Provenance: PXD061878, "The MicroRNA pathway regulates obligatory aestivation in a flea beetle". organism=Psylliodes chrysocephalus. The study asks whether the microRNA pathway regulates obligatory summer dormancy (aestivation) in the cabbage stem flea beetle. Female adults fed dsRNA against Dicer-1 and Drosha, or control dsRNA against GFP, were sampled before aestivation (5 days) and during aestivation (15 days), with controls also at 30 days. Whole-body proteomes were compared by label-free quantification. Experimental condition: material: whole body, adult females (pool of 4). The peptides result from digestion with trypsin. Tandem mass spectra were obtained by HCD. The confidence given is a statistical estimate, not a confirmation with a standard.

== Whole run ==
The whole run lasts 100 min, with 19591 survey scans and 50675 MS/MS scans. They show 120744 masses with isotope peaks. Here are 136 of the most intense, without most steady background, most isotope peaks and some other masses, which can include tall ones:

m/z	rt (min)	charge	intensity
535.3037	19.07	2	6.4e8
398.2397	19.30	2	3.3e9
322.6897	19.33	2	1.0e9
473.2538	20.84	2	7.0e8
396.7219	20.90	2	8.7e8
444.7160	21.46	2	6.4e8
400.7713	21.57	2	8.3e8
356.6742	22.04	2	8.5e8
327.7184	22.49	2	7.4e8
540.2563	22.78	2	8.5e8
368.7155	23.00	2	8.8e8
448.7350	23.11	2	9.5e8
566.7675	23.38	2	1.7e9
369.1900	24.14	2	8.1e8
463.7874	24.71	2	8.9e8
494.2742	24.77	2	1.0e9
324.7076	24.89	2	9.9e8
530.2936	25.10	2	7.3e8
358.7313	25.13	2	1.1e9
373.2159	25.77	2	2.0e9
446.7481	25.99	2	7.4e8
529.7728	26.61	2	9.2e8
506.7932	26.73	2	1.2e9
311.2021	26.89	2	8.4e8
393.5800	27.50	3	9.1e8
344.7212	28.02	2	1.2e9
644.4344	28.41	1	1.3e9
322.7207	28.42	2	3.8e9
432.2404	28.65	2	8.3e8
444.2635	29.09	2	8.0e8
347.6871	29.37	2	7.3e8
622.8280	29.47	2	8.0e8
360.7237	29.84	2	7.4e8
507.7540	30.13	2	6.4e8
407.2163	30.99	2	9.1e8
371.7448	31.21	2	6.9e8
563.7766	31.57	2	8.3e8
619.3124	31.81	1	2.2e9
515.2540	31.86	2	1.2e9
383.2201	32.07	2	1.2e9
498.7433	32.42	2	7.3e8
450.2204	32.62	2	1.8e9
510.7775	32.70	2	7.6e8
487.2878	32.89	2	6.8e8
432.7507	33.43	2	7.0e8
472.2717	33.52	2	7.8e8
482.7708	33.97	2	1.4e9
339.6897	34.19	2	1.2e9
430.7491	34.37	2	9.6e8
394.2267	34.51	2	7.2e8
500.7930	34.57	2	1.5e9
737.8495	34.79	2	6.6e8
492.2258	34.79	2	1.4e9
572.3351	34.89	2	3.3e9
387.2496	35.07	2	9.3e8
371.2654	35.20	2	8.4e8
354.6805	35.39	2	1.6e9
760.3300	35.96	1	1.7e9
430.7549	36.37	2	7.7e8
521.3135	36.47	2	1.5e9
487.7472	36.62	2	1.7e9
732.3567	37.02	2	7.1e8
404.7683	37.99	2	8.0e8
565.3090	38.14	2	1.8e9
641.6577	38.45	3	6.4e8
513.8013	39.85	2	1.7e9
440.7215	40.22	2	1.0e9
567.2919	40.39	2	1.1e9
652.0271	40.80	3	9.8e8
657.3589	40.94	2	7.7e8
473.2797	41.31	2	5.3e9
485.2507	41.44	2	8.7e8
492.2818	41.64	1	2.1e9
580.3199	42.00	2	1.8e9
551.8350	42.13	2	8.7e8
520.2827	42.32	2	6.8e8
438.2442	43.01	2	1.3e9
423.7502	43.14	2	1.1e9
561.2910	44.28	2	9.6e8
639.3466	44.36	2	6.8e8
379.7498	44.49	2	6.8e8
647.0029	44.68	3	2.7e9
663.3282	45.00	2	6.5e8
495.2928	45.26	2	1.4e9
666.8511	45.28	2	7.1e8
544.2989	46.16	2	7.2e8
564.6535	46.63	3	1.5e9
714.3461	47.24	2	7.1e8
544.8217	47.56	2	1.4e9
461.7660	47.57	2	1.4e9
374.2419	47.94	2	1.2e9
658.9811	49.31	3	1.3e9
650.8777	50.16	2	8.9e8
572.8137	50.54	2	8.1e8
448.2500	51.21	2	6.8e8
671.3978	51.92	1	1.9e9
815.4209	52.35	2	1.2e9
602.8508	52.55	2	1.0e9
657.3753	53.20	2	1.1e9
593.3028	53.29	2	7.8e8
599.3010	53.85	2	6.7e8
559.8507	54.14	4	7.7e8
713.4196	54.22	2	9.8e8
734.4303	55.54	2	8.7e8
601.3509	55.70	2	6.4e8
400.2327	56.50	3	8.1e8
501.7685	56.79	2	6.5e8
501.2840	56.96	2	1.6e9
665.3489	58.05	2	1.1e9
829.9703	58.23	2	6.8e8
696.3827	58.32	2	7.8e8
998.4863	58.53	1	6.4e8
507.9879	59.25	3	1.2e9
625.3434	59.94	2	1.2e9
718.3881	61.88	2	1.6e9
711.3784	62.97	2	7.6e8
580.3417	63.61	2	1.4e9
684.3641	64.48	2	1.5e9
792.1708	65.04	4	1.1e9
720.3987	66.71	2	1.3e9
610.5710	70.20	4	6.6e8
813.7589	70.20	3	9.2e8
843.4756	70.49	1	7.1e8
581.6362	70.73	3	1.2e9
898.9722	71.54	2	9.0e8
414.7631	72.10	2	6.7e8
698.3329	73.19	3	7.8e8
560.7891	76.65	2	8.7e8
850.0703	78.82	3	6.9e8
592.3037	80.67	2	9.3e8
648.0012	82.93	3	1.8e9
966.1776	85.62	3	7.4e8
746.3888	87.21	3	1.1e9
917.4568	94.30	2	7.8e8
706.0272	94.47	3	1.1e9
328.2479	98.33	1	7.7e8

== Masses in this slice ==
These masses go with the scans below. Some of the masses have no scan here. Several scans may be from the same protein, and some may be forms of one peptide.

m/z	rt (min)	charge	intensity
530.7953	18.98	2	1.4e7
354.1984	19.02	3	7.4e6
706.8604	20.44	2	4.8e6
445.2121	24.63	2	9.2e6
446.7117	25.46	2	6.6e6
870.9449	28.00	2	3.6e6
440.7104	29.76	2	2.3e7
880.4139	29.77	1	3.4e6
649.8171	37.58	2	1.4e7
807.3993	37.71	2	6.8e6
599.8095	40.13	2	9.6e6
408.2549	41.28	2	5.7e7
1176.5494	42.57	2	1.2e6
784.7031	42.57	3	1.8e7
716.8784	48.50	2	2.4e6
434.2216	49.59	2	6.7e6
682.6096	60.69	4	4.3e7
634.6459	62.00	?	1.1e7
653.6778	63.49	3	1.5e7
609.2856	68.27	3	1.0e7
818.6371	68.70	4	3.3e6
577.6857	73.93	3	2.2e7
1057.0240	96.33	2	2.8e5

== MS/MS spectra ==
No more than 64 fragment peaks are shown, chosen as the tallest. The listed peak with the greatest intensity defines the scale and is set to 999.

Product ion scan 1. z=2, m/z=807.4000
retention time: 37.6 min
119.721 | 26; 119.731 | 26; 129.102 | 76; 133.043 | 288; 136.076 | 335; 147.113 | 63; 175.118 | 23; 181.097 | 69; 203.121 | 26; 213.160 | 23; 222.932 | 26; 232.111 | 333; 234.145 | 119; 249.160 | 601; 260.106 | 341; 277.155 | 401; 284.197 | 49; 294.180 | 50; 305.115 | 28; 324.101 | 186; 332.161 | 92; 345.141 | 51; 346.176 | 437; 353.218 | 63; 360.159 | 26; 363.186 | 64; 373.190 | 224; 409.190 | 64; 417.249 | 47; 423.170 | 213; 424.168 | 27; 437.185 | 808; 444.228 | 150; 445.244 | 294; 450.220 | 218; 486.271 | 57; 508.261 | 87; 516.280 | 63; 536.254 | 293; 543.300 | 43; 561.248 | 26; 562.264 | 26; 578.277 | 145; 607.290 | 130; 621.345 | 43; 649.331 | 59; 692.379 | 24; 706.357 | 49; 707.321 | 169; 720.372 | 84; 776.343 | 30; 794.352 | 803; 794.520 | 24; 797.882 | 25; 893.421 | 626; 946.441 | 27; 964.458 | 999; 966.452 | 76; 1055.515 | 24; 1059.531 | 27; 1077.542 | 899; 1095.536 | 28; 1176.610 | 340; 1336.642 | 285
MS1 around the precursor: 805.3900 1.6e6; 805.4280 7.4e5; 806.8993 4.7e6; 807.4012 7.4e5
Ion assignments:
* 147.113 = y1 +K
* 234.145 = y2 +S
* 363.186 = y3 +E
* 450.220 = y4 +S
* 578.277 = y5 +Q
* 707.321 = y6 +E
* 794.352 = y7 +S
* 893.421 = y8 +V
* 964.458 = y9 +A
* 1077.542 = y10 +L
* 1176.610 = y11 +V
* 1336.642 = y12 +C[+57.0215]
* 277.155 = b2 +IY
* 437.185 = b3 +C[+57.0215]
* 536.254 = b4 +V
* 649.331 = b5 +L
* 720.372 = b6 +A
* 129.102 = y1-18
* 561.248 = y5-17
* 776.343 = y7-18
* 946.441 = y9-18
* 1059.531 = y10-18
* 249.160 = a2
* 409.190 = a3
* 508.261 = a4
* 621.345 = a5
* 692.379 = a6
* 213.160 = int(VL)
* 232.111 = int(C[+57.0215]V-28)
* 260.106 = int(C[+57.0215]V)
* 284.197 = int(VLA)
* 324.101 = int(YC[+57.0215])
* 345.141 = int(SEQ)
* 373.190 = int(C[+57.0215]VL)
* 423.170 = int(YC[+57.0215]V)
* 444.228 = int(C[+57.0215]VLA)
* 133.043 = imm(C(cam))
* 136.076 = imm(Y)
Best match: IYC[+57.0215]VLAVSEQSESK isolated at M+1 (firm)

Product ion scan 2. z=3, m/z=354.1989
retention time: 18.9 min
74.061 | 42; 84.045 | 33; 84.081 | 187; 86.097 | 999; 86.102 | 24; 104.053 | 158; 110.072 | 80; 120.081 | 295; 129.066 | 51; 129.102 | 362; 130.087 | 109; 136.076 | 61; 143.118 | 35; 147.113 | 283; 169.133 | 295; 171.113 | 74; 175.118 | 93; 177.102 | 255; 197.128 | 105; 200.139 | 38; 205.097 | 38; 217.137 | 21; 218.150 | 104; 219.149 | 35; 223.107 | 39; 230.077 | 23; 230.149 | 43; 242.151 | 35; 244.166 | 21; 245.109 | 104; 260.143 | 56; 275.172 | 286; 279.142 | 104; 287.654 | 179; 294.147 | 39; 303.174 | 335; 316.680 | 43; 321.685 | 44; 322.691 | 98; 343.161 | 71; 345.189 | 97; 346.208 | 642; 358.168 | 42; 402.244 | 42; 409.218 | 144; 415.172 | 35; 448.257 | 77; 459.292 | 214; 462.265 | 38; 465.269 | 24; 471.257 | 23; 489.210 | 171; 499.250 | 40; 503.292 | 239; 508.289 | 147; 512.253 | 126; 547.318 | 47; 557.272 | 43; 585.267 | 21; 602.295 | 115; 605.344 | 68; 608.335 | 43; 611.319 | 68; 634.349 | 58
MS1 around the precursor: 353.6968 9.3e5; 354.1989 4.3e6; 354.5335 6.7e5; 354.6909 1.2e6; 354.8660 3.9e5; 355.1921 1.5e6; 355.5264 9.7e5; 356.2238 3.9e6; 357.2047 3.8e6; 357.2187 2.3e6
Ion assignments:
* 147.113 = y1 +K
* 74.061 = y1^2
* 218.150 = y2 +A
* 346.208 = y3 +Q
* 459.292 = y4 +L
* 230.149 = y4^2
* 465.269 = y8^2
* 602.295 = b5
* 129.102 = y1-18
* 130.087 = y1-17
* 200.139 = y2-18
* 585.267 = b5-17
* 471.257 = int(NKVE)
* 84.045 = imm(E-18)
* 84.081 = imm(K-17)
* 86.097 = imm(L/I)
* 104.053 = imm(M)
Best match: MNKVELQAK (firm)

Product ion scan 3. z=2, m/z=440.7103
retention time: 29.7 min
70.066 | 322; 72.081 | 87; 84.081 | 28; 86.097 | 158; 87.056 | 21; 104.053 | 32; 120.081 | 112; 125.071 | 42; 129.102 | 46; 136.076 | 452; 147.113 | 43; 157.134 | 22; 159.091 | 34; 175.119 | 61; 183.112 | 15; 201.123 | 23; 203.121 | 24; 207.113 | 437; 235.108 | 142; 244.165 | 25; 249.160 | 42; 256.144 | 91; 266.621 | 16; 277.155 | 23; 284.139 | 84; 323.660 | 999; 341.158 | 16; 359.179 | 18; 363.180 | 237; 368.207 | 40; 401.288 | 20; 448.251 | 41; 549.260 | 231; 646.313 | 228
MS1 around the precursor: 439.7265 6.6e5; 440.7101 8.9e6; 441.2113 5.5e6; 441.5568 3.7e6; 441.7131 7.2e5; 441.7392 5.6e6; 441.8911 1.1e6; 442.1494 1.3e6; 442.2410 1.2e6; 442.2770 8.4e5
Ion assignments:
* 175.119 = y1 +R
* 363.180 = y3 +GM
* 549.260 = y4 +W
* 646.313 = y5 +P
* 323.660 = y5^2
* 359.179 = y6^2 +A
* 235.108 = b2 +YA
* 266.621 = y4-17^2
* 207.113 = a2
* 256.144 = int(PW-28)
* 284.139 = int(PW)
* 341.158 = int(PWG)
* 70.066 = imm(P)
* 104.053 = imm(M)
* 136.076 = imm(Y)
* 159.091 = imm(W)
Best match: YAPWGMR (firm)

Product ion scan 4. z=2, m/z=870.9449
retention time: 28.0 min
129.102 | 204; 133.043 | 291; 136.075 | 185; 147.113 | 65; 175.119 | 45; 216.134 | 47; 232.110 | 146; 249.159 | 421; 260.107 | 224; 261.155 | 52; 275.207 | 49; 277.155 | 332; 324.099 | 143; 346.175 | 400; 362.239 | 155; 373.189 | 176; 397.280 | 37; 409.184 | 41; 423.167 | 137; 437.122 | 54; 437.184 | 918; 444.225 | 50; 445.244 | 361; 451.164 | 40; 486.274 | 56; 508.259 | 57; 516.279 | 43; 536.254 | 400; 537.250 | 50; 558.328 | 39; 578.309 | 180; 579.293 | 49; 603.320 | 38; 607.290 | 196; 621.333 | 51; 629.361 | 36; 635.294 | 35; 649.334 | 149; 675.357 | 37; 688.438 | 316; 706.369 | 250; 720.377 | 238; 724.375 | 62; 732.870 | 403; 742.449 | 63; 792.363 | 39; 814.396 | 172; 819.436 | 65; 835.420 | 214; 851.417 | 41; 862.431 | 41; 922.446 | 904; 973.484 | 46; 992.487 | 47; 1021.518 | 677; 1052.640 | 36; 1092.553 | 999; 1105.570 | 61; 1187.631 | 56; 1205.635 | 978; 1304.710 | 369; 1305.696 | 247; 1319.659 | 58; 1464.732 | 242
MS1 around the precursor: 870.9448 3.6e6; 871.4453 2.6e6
Ion assignments:
* 147.113 = y1 +K
* 275.207 = y2 +K
* 362.239 = y3 +S
* 578.309 = y5 +SE
* 706.369 = y6 +Q
* 835.420 = y7 +E
* 922.446 = y8 +S
* 1021.518 = y9 +V
* 1092.553 = y10 +A
* 1205.635 = y11 +L
* 603.320 = y11^2
* 1304.710 = y12 +V
* 1464.732 = y13 +C[+57.0215]
* 732.870 = y13^2
* 814.396 = y14^2 +Y
* 277.155 = b2 +IY
* 437.184 = b3 +C[+57.0215]
* 536.254 = b4 +V
* 649.334 = b5 +L
* 720.377 = b6 +A
* 819.436 = b7 +V
* 129.102 = y1-18
* 1187.631 = y11-18
* 249.159 = a2
* 409.184 = a3
* 508.259 = a4
* 862.431 = precursor-17^2
* 216.134 = int(SK)
* 232.110 = int(C[+57.0215]V-28)
* 260.107 = int(C[+57.0215]V)
* 324.099 = int(YC[+57.0215])
* 373.189 = int(C[+57.0215]VL)
* 423.167 = int(YC[+57.0215]V)
* 444.225 = int(C[+57.0215]VLA)
* 133.043 = imm(C(cam))
* 136.075 = imm(Y)
Best match: IYC[+57.0215]VLAVSEQSESKK (firm)

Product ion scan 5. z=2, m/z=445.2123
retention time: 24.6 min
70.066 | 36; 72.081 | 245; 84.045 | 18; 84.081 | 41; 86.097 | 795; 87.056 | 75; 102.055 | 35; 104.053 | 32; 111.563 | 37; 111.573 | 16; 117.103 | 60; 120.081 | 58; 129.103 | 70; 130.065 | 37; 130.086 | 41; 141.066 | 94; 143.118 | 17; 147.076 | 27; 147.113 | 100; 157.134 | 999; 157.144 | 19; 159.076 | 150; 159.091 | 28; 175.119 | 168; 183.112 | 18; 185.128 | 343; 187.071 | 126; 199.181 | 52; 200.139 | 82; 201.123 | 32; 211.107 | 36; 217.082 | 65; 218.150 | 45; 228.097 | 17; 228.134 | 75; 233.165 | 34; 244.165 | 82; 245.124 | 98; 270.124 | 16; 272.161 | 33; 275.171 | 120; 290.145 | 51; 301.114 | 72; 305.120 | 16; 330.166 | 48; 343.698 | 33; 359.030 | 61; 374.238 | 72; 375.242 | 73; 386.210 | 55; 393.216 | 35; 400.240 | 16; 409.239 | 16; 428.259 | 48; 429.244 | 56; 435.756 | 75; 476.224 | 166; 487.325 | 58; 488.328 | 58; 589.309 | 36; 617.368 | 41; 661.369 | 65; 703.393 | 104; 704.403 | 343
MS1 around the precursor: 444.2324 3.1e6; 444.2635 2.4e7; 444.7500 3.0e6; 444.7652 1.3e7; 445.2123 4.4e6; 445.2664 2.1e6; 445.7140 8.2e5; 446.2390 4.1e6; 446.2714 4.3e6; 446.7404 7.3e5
Ion assignments:
* 175.119 = y1 +R
* 290.145 = y2 +D
* 476.224 = y3 +W
* 589.309 = y4 +I
* 187.071 = b2 +GE
* 301.114 = b3 +N
* 159.076 = a2
* 84.045 = imm(E-18)
* 86.097 = imm(L/I)
* 87.056 = imm(N)
* 102.055 = imm(E)
* 159.091 = imm(W)
Best match: GENIWDR (good)
Further peaks fit a co-eluting peptide: ALSEIVGAK (2+), giving y1 147.113, b2 185.128, y2 218.150, b3 272.161, y3 275.171, y4 374.238, y5 487.325, y7 703.393

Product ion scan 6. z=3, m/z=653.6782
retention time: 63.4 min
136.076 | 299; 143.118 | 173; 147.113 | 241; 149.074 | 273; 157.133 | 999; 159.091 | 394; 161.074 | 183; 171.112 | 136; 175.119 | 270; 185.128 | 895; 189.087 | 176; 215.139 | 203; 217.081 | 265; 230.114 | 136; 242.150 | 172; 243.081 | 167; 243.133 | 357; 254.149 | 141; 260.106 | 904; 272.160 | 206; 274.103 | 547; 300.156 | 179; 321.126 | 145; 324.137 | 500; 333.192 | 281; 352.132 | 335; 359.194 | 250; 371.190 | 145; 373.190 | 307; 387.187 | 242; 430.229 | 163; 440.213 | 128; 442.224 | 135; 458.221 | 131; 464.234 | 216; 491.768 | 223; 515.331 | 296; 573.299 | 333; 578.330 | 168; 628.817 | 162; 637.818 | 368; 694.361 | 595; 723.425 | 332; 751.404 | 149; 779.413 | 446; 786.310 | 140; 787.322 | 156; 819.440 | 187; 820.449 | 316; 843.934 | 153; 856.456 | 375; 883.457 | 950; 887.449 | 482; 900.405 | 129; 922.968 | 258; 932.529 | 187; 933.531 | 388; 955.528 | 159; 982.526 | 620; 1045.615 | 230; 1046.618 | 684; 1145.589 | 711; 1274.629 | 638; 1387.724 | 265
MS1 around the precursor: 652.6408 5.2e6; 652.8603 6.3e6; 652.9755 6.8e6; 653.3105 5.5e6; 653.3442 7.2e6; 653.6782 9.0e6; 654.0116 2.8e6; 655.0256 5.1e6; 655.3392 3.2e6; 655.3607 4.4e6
Ion assignments:
* 175.119 = y1 +R
* 515.331 = y4 +NLL
* 723.425 = y6 +AH
* 883.457 = y7 +C[+57.0215]
* 982.526 = y8 +V
* 491.768 = y8^2
* 1145.589 = y9 +Y
* 573.299 = y9^2
* 1274.629 = y10 +E
* 637.818 = y10^2
* 1387.724 = y11 +L
* 694.361 = y11^2
* 779.413 = y13^2 +GL
* 843.934 = y14^2 +E
* 887.449 = y15^2 +S
* 922.968 = y16^2 +A
* 185.128 = b2 +IA
* 272.160 = b3 +S
* 458.221 = b5 +EG
* 628.817 = y10-18^2
* 254.149 = b3-18
* 440.213 = b5-18
* 157.133 = a2
* 430.229 = a5
* 143.118 = int(GL-28)
* 171.112 = int(GL)
* 189.087 = int(SE-28)
* 215.139 = int(LE-28)
* 217.081 = int(SE)
* 243.133 = int(LE)
* 260.106 = int(VC[+57.0215])
* 274.103 = int(SEG)
* 300.156 = int(EGL)
* 387.187 = int(SEGL)
* 136.076 = imm(Y)
Best match: IASEGLLEYVC[+57.0215]AHNLLR isolated at M+1 (firm)

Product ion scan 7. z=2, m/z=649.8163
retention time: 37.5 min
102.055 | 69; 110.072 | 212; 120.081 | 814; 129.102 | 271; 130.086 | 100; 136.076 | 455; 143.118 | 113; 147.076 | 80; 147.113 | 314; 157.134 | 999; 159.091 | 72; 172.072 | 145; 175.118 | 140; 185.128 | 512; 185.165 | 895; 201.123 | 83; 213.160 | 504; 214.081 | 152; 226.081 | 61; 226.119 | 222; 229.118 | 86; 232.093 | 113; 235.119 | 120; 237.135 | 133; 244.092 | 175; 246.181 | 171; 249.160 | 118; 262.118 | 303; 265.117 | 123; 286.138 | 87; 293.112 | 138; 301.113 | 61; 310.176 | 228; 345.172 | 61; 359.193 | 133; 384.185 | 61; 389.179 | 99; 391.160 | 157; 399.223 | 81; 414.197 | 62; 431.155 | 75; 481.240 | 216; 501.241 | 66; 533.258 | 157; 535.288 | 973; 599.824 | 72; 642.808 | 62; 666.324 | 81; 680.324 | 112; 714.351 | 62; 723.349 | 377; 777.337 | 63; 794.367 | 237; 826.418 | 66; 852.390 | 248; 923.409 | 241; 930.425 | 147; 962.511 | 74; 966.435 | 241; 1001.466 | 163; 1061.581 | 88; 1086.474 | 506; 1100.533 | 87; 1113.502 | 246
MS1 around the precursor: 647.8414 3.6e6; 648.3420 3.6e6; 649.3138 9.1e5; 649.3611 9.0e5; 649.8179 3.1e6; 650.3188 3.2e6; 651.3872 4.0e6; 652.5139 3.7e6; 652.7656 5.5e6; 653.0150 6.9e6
Ion assignments:
* 147.113 = y1 +K
* 246.181 = y2 +V
* 533.258 = y5 +GDD
* 680.324 = y6 +F
* 794.367 = y7 +N
* 923.409 = y8 +E
* 1086.474 = y9 +Y
* 213.160 = b2 +VL
* 129.102 = y1-18
* 130.086 = y1-17
* 777.337 = y7-17
* 185.165 = a2
* 391.160 = int(ENF)
* 102.055 = imm(E)
* 120.081 = imm(F)
* 136.076 = imm(Y)
Best match: VLYENFGDDVK (firm)

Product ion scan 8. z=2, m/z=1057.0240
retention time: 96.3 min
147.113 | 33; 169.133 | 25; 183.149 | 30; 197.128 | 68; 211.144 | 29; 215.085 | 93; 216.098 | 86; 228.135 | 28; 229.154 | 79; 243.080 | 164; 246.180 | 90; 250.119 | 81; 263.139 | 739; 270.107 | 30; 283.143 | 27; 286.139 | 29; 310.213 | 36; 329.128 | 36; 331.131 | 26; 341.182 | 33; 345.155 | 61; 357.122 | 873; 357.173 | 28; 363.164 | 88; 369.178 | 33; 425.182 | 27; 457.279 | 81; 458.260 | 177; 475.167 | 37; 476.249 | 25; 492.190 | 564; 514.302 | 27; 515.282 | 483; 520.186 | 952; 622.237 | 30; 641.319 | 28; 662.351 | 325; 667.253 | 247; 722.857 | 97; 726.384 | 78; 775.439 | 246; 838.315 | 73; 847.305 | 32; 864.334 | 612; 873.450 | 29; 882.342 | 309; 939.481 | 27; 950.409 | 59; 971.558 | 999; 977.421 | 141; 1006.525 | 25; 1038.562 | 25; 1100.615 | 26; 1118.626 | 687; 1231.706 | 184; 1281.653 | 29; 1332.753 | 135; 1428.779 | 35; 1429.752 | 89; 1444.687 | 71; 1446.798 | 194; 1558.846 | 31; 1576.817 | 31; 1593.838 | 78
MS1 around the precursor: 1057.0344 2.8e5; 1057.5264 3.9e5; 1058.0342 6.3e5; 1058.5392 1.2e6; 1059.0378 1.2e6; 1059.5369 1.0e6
Ion assignments:
* 147.113 = y1 +K
* 246.180 = y2 +V
* 458.260 = y4 +PD
* 515.282 = y5 +G
* 662.351 = y6 +F
* 775.439 = y7 +L
* 971.558 = y9 +PV
* 1118.626 = y10 +F
* 1231.706 = y11 +L
* 1332.753 = y12 +T
* 1446.798 = y13 +N
* 243.080 = b2 +C[+39.9949]V
* 357.122 = b3 +N
* 520.186 = b4 +Y
* 667.253 = b5 +F
* 882.342 = b7 +NT
* 229.154 = y2-17
* 1100.615 = y10-18
* 1428.779 = y13-18
* 864.334 = b7-18
* 977.421 = b8-18
* 215.085 = a2
* 329.128 = a3
* 492.190 = a4
* 169.133 = int(PV-28)
* 197.128 = int(PV)
* 216.098 = int(NT)
* 270.107 = int(GPD)
* 310.213 = int(PVL)
* 345.155 = int(FNT-18)
* 363.164 = int(FNT)
* 369.178 = int(GPDV)
* 425.182 = int(NYF)
* 457.279 = int(LFPV)
* 476.249 = int(FNTL)
* 514.302 = int(PVLFG)
Best match: C[+39.9949]VNYFNTLFPVLFGPDVK (fair)

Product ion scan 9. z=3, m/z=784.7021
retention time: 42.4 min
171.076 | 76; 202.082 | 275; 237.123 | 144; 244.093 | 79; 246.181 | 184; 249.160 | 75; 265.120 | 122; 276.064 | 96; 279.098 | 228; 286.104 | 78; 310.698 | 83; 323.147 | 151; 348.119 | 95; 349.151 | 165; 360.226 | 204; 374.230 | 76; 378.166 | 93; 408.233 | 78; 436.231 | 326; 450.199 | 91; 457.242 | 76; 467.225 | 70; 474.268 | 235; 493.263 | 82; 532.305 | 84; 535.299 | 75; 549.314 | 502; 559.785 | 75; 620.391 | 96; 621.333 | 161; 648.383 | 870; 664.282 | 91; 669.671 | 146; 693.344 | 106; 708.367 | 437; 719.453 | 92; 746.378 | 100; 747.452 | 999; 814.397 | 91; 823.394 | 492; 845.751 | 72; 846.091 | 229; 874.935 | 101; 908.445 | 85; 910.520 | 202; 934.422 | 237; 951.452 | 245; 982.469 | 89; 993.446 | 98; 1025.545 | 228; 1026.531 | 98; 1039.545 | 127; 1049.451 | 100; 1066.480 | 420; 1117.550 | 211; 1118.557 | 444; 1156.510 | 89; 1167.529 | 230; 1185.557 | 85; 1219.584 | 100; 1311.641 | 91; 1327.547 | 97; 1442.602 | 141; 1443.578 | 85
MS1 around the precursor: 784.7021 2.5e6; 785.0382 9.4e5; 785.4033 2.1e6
Ion assignments:
* 246.181 = y2 +VK
* 360.226 = y3 +N
* 474.268 = y4 +N
* 621.333 = y5 +F
* 708.367 = y6 +S
* 823.394 = y7 +D
* 951.452 = y8 +Q
* 1066.480 = y9 +D
* 1167.529 = y10 +T
* 664.282 = y11^2 +C[+57.0215]
* 323.147 = b4
* 436.231 = b5 +I
* 549.314 = b6 +I
* 648.383 = b7 +V
* 747.452 = b8 +V
* 374.230 = b8^2
* 910.520 = b9 +Y
* 1025.545 = b10 +D
* 457.242 = y4-17
* 934.422 = y8-17
* 467.225 = y8-18^2
* 1049.451 = y9-17
* 408.233 = a5
* 620.391 = a7
* 719.453 = a8
* 244.093 = int(DQ)
* 276.064 = int(DC[+57.0215])
* 279.098 = int(YD)
* 349.151 = int(SFN)
* 378.166 = int(VYD)
Best match: GAHGIIVVYDC[+57.0215]TDQDSFNNVK (firm)

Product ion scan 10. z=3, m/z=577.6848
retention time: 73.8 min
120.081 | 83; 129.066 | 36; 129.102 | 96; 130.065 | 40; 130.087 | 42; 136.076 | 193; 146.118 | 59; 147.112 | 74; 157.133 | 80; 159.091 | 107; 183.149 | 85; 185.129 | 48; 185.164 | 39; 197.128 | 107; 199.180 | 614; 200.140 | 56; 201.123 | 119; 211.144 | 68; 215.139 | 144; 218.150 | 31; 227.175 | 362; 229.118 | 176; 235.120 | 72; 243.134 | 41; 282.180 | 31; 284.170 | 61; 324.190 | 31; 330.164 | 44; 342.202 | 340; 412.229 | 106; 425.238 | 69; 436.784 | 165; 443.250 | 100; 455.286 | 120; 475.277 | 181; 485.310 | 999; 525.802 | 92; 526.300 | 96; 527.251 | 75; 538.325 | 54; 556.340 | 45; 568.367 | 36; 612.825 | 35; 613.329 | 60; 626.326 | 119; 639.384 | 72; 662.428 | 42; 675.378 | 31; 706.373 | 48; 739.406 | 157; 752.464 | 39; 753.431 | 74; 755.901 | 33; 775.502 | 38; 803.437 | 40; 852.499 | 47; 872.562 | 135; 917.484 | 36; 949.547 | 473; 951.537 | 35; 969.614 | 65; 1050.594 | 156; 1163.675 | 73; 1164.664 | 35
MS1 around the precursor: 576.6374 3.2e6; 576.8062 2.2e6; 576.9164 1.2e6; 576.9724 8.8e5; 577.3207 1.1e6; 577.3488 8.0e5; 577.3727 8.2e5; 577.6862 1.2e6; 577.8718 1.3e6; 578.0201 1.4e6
Ion assignments:
* 147.112 = y1 +K
* 412.229 = y3 +HQ
* 527.251 = y4 +D
* 626.326 = y5 +V
* 739.406 = y6 +I
* 852.499 = y7 +I
* 949.547 = y8 +P
* 475.277 = y8^2
* 1050.594 = y9 +T
* 525.802 = y9^2
* 1163.675 = y10 +L
* 227.175 = b2 +IL
* 455.286 = b4 +ID
* 568.367 = b5 +I
* 129.102 = y1-18
* 130.087 = y1-17
* 199.180 = a2
* 342.202 = int(LID)
* 443.250 = int(DILT)
* 538.325 = int(PIIVD)
* 675.378 = int(PIIVDH)
* 526.300 = y9^2 13C
Best match: ILIDILTPIIVDHQK (firm)

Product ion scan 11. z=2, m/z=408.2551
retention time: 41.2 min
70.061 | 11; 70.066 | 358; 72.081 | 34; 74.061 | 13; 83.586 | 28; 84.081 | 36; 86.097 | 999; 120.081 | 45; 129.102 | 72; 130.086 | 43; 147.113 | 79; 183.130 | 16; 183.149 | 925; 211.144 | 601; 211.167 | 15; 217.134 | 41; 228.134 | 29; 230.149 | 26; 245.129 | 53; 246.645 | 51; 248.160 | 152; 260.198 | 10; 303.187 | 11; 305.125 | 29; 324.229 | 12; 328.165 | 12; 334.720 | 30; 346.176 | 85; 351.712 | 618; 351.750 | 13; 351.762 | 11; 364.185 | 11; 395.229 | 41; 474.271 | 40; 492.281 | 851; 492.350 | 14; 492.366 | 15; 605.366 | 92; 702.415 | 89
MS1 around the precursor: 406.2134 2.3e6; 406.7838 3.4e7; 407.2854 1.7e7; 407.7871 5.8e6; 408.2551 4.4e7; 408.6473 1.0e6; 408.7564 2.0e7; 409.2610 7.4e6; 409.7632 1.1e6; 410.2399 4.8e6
Ion assignments:
* 147.113 = y1 +K
* 248.160 = y2 +T
* 395.229 = y3 +F
* 492.281 = y4 +P
* 246.645 = y4^2
* 605.366 = y5 +I
* 303.187 = y5^2
* 702.415 = y6 +P
* 351.712 = y6^2
* 211.144 = b2 +LP
* 324.229 = b3 +I
* 129.102 = y1-18
* 130.086 = y1-17
* 230.149 = y2-18
* 474.271 = y4-18
* 183.149 = a2
* 217.134 = int(PF-28)
* 245.129 = int(PF)
* 328.165 = int(PFT-18)
* 346.176 = int(PFT)
* 70.066 = imm(P)
* 74.061 = imm(T)
* 84.081 = imm(K-17)
* 86.097 = imm(L/I)
* 120.081 = imm(F)
Best match: LPIPFTK (firm)

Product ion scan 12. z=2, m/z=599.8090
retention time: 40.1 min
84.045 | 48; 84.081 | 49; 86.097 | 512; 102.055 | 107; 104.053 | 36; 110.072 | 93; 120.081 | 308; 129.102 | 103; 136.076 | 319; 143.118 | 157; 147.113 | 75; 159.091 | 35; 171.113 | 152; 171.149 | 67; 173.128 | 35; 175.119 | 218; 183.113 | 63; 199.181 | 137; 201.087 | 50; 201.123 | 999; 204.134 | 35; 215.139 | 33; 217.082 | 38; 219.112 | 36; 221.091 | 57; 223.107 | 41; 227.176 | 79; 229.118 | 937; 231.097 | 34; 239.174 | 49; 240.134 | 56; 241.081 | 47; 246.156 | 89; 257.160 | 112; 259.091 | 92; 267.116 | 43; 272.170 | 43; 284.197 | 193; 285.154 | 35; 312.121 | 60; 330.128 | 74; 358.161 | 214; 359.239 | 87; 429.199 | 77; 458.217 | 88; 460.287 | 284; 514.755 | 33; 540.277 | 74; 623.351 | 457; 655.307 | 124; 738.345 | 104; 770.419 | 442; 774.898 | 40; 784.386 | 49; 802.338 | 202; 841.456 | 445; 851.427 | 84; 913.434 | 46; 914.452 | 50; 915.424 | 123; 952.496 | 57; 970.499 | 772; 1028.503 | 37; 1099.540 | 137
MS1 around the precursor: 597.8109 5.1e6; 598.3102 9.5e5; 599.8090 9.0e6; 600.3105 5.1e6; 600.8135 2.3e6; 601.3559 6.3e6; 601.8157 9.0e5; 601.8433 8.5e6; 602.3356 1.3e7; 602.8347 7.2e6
Ion assignments:
* 175.119 = y1 +R
* 246.156 = y2 +A
* 359.239 = y3 +L
* 460.287 = y4 +T
* 623.351 = y5 +Y
* 770.419 = y6 +F
* 841.456 = y7 +A
* 970.499 = y8 +E
* 1099.540 = y9 +E
* 229.118 = b2 +VE
* 358.161 = b3 +E
* 429.199 = b4 +A
* 952.496 = y8-18
* 201.123 = a2
* 201.087 = int(EA)
* 215.139 = int(TL)
* 219.112 = int(AF)
* 231.097 = int(EE-28)
* 241.081 = int(EE-18)
* 259.091 = int(EE)
* 312.121 = int(EEA-18)
* 330.128 = int(EEA)
* 84.045 = imm(E-18)
* 86.097 = imm(L/I)
* 102.055 = imm(E)
* 120.081 = imm(F)
* 136.076 = imm(Y)
Best match: VEEAFYTLAR (firm)

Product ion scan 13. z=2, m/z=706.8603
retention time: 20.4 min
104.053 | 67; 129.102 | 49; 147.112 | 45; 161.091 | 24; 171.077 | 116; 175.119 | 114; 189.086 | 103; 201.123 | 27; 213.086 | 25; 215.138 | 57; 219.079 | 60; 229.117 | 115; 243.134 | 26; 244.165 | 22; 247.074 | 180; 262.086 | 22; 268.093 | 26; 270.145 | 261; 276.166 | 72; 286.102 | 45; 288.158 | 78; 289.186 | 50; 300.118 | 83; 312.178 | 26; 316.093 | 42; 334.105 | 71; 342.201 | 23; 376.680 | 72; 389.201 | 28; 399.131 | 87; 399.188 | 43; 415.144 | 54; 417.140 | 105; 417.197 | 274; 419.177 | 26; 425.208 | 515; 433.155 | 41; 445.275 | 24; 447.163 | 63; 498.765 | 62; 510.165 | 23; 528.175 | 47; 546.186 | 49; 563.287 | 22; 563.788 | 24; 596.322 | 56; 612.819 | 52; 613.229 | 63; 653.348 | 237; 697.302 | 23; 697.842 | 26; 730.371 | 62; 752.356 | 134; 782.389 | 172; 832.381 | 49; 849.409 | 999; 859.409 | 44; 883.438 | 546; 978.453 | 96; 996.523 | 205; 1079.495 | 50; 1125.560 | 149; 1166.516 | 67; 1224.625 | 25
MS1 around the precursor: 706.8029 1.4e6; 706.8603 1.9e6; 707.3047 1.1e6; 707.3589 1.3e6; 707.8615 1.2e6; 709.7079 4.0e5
Ion assignments:
* 175.119 = y1 +R
* 312.178 = y2 +H
* 596.322 = y5 +GIN
* 653.348 = y6 +G
* 782.389 = y7 +E
* 883.438 = y8 +T
* 996.523 = y9 +I
* 498.765 = y9^2
* 1125.560 = y10 +E
* 563.287 = y10^2
* 1224.625 = y11 +V
* 612.819 = y11^2
* 189.086 = b2 +ST
* 288.158 = b3 +V
* 417.197 = b4 +E
* 171.077 = b2-18
* 270.145 = b3-18
* 399.188 = b4-18
* 161.091 = a2
* 389.201 = a4
* 201.123 = int(TV)
* 215.138 = int(IT)
* 229.117 = int(VE)
* 243.134 = int(EI)
* 342.201 = int(VEI)
* 563.788 = y10^2 13C
Best match: STVEITEGGINHR (firm)

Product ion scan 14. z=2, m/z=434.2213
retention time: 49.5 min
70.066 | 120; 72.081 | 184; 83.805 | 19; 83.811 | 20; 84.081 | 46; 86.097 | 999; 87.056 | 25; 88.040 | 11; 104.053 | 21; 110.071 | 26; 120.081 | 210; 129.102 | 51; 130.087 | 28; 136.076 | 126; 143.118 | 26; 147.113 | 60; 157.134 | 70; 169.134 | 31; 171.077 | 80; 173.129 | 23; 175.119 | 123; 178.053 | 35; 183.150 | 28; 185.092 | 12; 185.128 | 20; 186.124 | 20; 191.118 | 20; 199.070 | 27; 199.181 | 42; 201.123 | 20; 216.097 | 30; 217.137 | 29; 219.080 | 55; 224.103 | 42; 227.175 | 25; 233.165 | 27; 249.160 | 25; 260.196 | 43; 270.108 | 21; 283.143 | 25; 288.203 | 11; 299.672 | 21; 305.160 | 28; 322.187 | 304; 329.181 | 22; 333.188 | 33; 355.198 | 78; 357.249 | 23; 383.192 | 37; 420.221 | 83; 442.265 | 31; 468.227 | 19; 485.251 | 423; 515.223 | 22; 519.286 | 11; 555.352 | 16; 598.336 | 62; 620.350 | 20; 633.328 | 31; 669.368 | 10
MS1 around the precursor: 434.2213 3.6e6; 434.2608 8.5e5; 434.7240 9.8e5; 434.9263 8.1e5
Ion assignments:
* 175.119 = y1 +R
* 322.187 = y2 +F
* 485.251 = y3 +Y
* 598.336 = y4 +L
* 299.672 = y4^2
* 669.368 = y5 +A
* 199.070 = b2 +[-17.0265]-QS
* 270.108 = b3 +A
* 383.192 = b4 +L
* 305.160 = y2-17
* 468.227 = y3-17
* 171.077 = a2
* 355.198 = a4
* 157.134 = int(AL-28)
* 185.128 = int(AL)
* 86.097 = imm(L/I)
* 120.081 = imm(F)
* 136.076 = imm(Y)
Best match: [-17.0265]-QSALYFR (firm)
Further peaks fit a co-eluting peptide: LLTNIINVSTGR (3+), giving b2 227.175, y3 333.188, y4 420.221, b4 442.265, y5 519.286, b5 555.352, y6 633.328

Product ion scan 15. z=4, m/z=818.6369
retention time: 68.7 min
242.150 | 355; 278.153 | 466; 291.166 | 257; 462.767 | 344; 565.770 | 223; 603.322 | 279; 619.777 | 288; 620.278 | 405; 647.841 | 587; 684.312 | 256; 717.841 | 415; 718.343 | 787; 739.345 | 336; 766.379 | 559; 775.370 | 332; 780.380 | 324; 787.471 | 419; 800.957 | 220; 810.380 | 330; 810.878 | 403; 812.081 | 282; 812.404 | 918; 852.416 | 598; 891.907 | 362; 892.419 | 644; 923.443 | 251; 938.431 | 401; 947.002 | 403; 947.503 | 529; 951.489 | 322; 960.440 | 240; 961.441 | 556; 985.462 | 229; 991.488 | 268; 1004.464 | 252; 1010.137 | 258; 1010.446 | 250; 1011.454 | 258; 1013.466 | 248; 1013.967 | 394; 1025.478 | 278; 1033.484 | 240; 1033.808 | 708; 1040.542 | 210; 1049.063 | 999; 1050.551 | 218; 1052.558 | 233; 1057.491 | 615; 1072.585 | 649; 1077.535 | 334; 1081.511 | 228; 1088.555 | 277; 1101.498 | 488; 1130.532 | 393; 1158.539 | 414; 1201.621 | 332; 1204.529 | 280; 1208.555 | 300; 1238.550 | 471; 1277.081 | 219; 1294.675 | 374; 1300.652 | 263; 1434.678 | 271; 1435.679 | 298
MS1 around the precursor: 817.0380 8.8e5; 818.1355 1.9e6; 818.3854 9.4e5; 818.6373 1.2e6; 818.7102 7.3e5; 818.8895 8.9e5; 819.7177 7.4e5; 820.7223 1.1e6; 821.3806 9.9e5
Ion assignments:
* 278.153 = y2 +MK
* 603.322 = y5 +PEV
* 766.379 = y6 +Y
* 938.431 = y8 +GD
* 1101.498 = y9 +Y
* 1238.550 = y10 +H
* 619.777 = y10^2
* 1434.678 = y12 +PV
* 717.841 = y12^2
* 810.380 = y14^2 +AN
* 891.907 = y15^2 +Y
* 1013.466 = y17^2 +GW
* 1033.484 = y26^3
* 242.150 = b3 +VAA
* 1130.532 = b10
* 565.770 = b10^2
* 1300.652 = b12 +LG
* 1004.464 = y17-18^2
* 620.278 = y10^2 13C
* 718.343 = y12^2 13C
* 810.878 = y14^2 13C
* 1013.967 = y17^2 13C
* 1435.679 = y12 13C
Best match: VAAEQAFHFELGWYANPVHYGDYPEVMK isolated at M+3 (fair); VAAEQAFHFELGWYAN[+0.9840]PVHYGDYPEVMK isolated at M+2 (speculative)

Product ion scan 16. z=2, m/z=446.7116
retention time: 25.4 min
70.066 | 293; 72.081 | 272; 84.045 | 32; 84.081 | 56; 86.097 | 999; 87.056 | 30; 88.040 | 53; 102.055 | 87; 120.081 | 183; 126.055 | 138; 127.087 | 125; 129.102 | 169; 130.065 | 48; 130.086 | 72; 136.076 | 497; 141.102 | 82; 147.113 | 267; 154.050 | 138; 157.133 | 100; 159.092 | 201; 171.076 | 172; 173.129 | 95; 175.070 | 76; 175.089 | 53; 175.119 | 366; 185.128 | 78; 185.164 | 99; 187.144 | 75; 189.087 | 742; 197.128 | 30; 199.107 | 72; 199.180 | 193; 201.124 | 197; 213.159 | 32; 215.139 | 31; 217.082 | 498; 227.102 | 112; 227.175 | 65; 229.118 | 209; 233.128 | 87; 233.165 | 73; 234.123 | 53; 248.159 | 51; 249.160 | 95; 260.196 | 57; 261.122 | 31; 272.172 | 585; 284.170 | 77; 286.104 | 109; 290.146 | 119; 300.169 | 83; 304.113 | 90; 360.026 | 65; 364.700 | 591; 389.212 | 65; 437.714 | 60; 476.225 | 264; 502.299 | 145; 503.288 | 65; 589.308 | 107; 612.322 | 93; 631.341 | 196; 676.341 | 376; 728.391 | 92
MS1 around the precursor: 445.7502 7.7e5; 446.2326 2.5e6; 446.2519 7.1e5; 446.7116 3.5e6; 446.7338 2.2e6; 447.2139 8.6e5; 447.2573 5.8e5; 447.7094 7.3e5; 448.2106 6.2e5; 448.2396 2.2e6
Ion assignments:
* 175.119 = y1 +R
* 290.146 = y2 +D
* 476.225 = y3 +W
* 589.308 = y4 +L
* 676.341 = y5 +S
* 217.082 = b2 +SE
* 304.113 = b3 +S
* 286.104 = b3-18
* 189.087 = a2
* 84.045 = imm(E-18)
* 86.097 = imm(L/I)
* 88.040 = imm(D)
* 102.055 = imm(E)
* 159.092 = imm(W)
Best match: SESLWDR (firm)

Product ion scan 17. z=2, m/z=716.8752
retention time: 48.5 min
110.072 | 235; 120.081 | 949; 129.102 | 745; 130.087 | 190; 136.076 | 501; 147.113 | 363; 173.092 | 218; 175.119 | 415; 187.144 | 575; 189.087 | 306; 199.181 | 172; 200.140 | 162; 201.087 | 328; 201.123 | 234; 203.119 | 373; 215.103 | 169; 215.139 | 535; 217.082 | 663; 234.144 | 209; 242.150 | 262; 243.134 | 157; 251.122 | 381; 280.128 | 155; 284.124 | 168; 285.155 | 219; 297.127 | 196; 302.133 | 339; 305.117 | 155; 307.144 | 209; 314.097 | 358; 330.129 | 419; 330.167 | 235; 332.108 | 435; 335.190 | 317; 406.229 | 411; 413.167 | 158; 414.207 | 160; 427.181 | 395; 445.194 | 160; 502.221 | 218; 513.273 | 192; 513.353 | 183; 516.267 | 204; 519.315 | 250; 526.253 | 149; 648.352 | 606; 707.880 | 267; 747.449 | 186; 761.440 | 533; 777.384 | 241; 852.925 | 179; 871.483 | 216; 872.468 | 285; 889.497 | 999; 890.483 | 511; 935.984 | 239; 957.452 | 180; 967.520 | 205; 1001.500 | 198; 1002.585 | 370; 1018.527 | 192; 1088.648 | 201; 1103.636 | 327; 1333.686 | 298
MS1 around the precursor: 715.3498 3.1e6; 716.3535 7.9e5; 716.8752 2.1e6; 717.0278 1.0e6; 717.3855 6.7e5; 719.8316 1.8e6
Ion assignments:
* 147.113 = y1 +K
* 307.144 = y2 +C[+57.0215]
* 777.384 = y6
* 1018.527 = y8 +QL
* 201.087 = b2 +AE
* 302.133 = b3 +T
* 129.102 = y1-18
* 130.087 = y1-17
* 1001.500 = y8-17
* 284.124 = b3-18
* 526.253 = b5-17
* 173.092 = a2
Best match: AETLQLELEVC[+57.0215]K (good)

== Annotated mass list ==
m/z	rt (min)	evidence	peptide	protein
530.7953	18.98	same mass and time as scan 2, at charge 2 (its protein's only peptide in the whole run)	MNKVELQAK	KRT6B of Homo sapiens (or a close relative), a contaminant (rests on one peptide)
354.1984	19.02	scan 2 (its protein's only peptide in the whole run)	MNKVELQAK	KRT6B of Homo sapiens (or a close relative), a contaminant (rests on one peptide)
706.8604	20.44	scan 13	STVEITEGGINHR	Uncharacterized protein (A0A9P0GD61)
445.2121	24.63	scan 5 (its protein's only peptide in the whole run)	GENIWDR	Uncharacterized protein (A0A9P0D3C7) (rests on one peptide)
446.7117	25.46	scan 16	SESLWDR	Uncharacterized protein (A0A9P0G3D4)
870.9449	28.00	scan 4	IYC[+57.0215]VLAVSEQSESKK	Uncharacterized protein (A0A9P0GD61)
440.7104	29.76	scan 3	YAPWGMR	Uncharacterized protein (A0A9P0G3D4)
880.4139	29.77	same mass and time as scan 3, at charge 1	YAPWGMR	Uncharacterized protein (A0A9P0G3D4)
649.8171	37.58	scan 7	VLYENFGDDVK	Uncharacterized protein (A0A9P0G3D4)
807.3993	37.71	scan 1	IYC[+57.0215]VLAVSEQSESK isolated at M+1	Uncharacterized protein (A0A9P0GD61)
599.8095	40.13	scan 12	VEEAFYTLAR	a variant or close relative of Ras-related protein Rab-1A (A0A9P0GD10)
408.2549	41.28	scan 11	LPIPFTK	Uncharacterized protein (A0A9P0GD61)
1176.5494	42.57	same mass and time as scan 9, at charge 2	GAHGIIVVYDC[+57.0215]TDQDSFNNVK	Ras-related protein Rab-1A (A0A9P0GD10)
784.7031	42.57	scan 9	GAHGIIVVYDC[+57.0215]TDQDSFNNVK	Ras-related protein Rab-1A (A0A9P0GD10)
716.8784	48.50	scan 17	AETLQLELEVC[+57.0215]K	Dynactin subunit 1 (A0A9P0CD10)
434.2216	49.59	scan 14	[-17.0265]-QSALYFR	Uncharacterized protein (A0A9P0G3D4)
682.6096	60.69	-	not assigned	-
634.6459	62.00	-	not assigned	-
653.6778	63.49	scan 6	IASEGLLEYVC[+57.0215]AHNLLR isolated at M+1	Uncharacterized protein (A0A9P0G3D4)
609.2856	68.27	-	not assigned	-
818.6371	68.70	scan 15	VAAEQAFHFELGWYANPVHYGDYPEVMK isolated at M+3 (uncertain)	Uncharacterized protein (A0A9P0G3D4)
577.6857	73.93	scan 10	ILIDILTPIIVDHQK	Tryptophan--tRNA ligase, cytoplasmic (A0A9P0CM28)
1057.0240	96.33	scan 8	C[+39.9949]VNYFNTLFPVLFGPDVK (uncertain)	Dynactin subunit 1 (A0A9P0CD10), if the peptide is right

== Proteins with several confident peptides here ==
- Scans 1, 4, 11 and 13: 4 peptides of Uncharacterized protein (PSYICH_LOCUS6262, A0A9P0GD61). These scans cover residues 55-61 and 74-101 of its 125 residues.
- Scans 3, 6, 7, 14, 15 and 16: 6 peptides of Uncharacterized protein (PSYICH_LOCUS1490, A0A9P0G3D4). These scans cover residues 52-58, 172-182, 207-223, 264-291, 374-380 and 475-481 of its 495 residues.
- Scans 9 and 12: 2 peptides of Ras-related protein Rab-1A (PSYICH_LOCUS10972, A0A9P0GD10) or of its close relatives.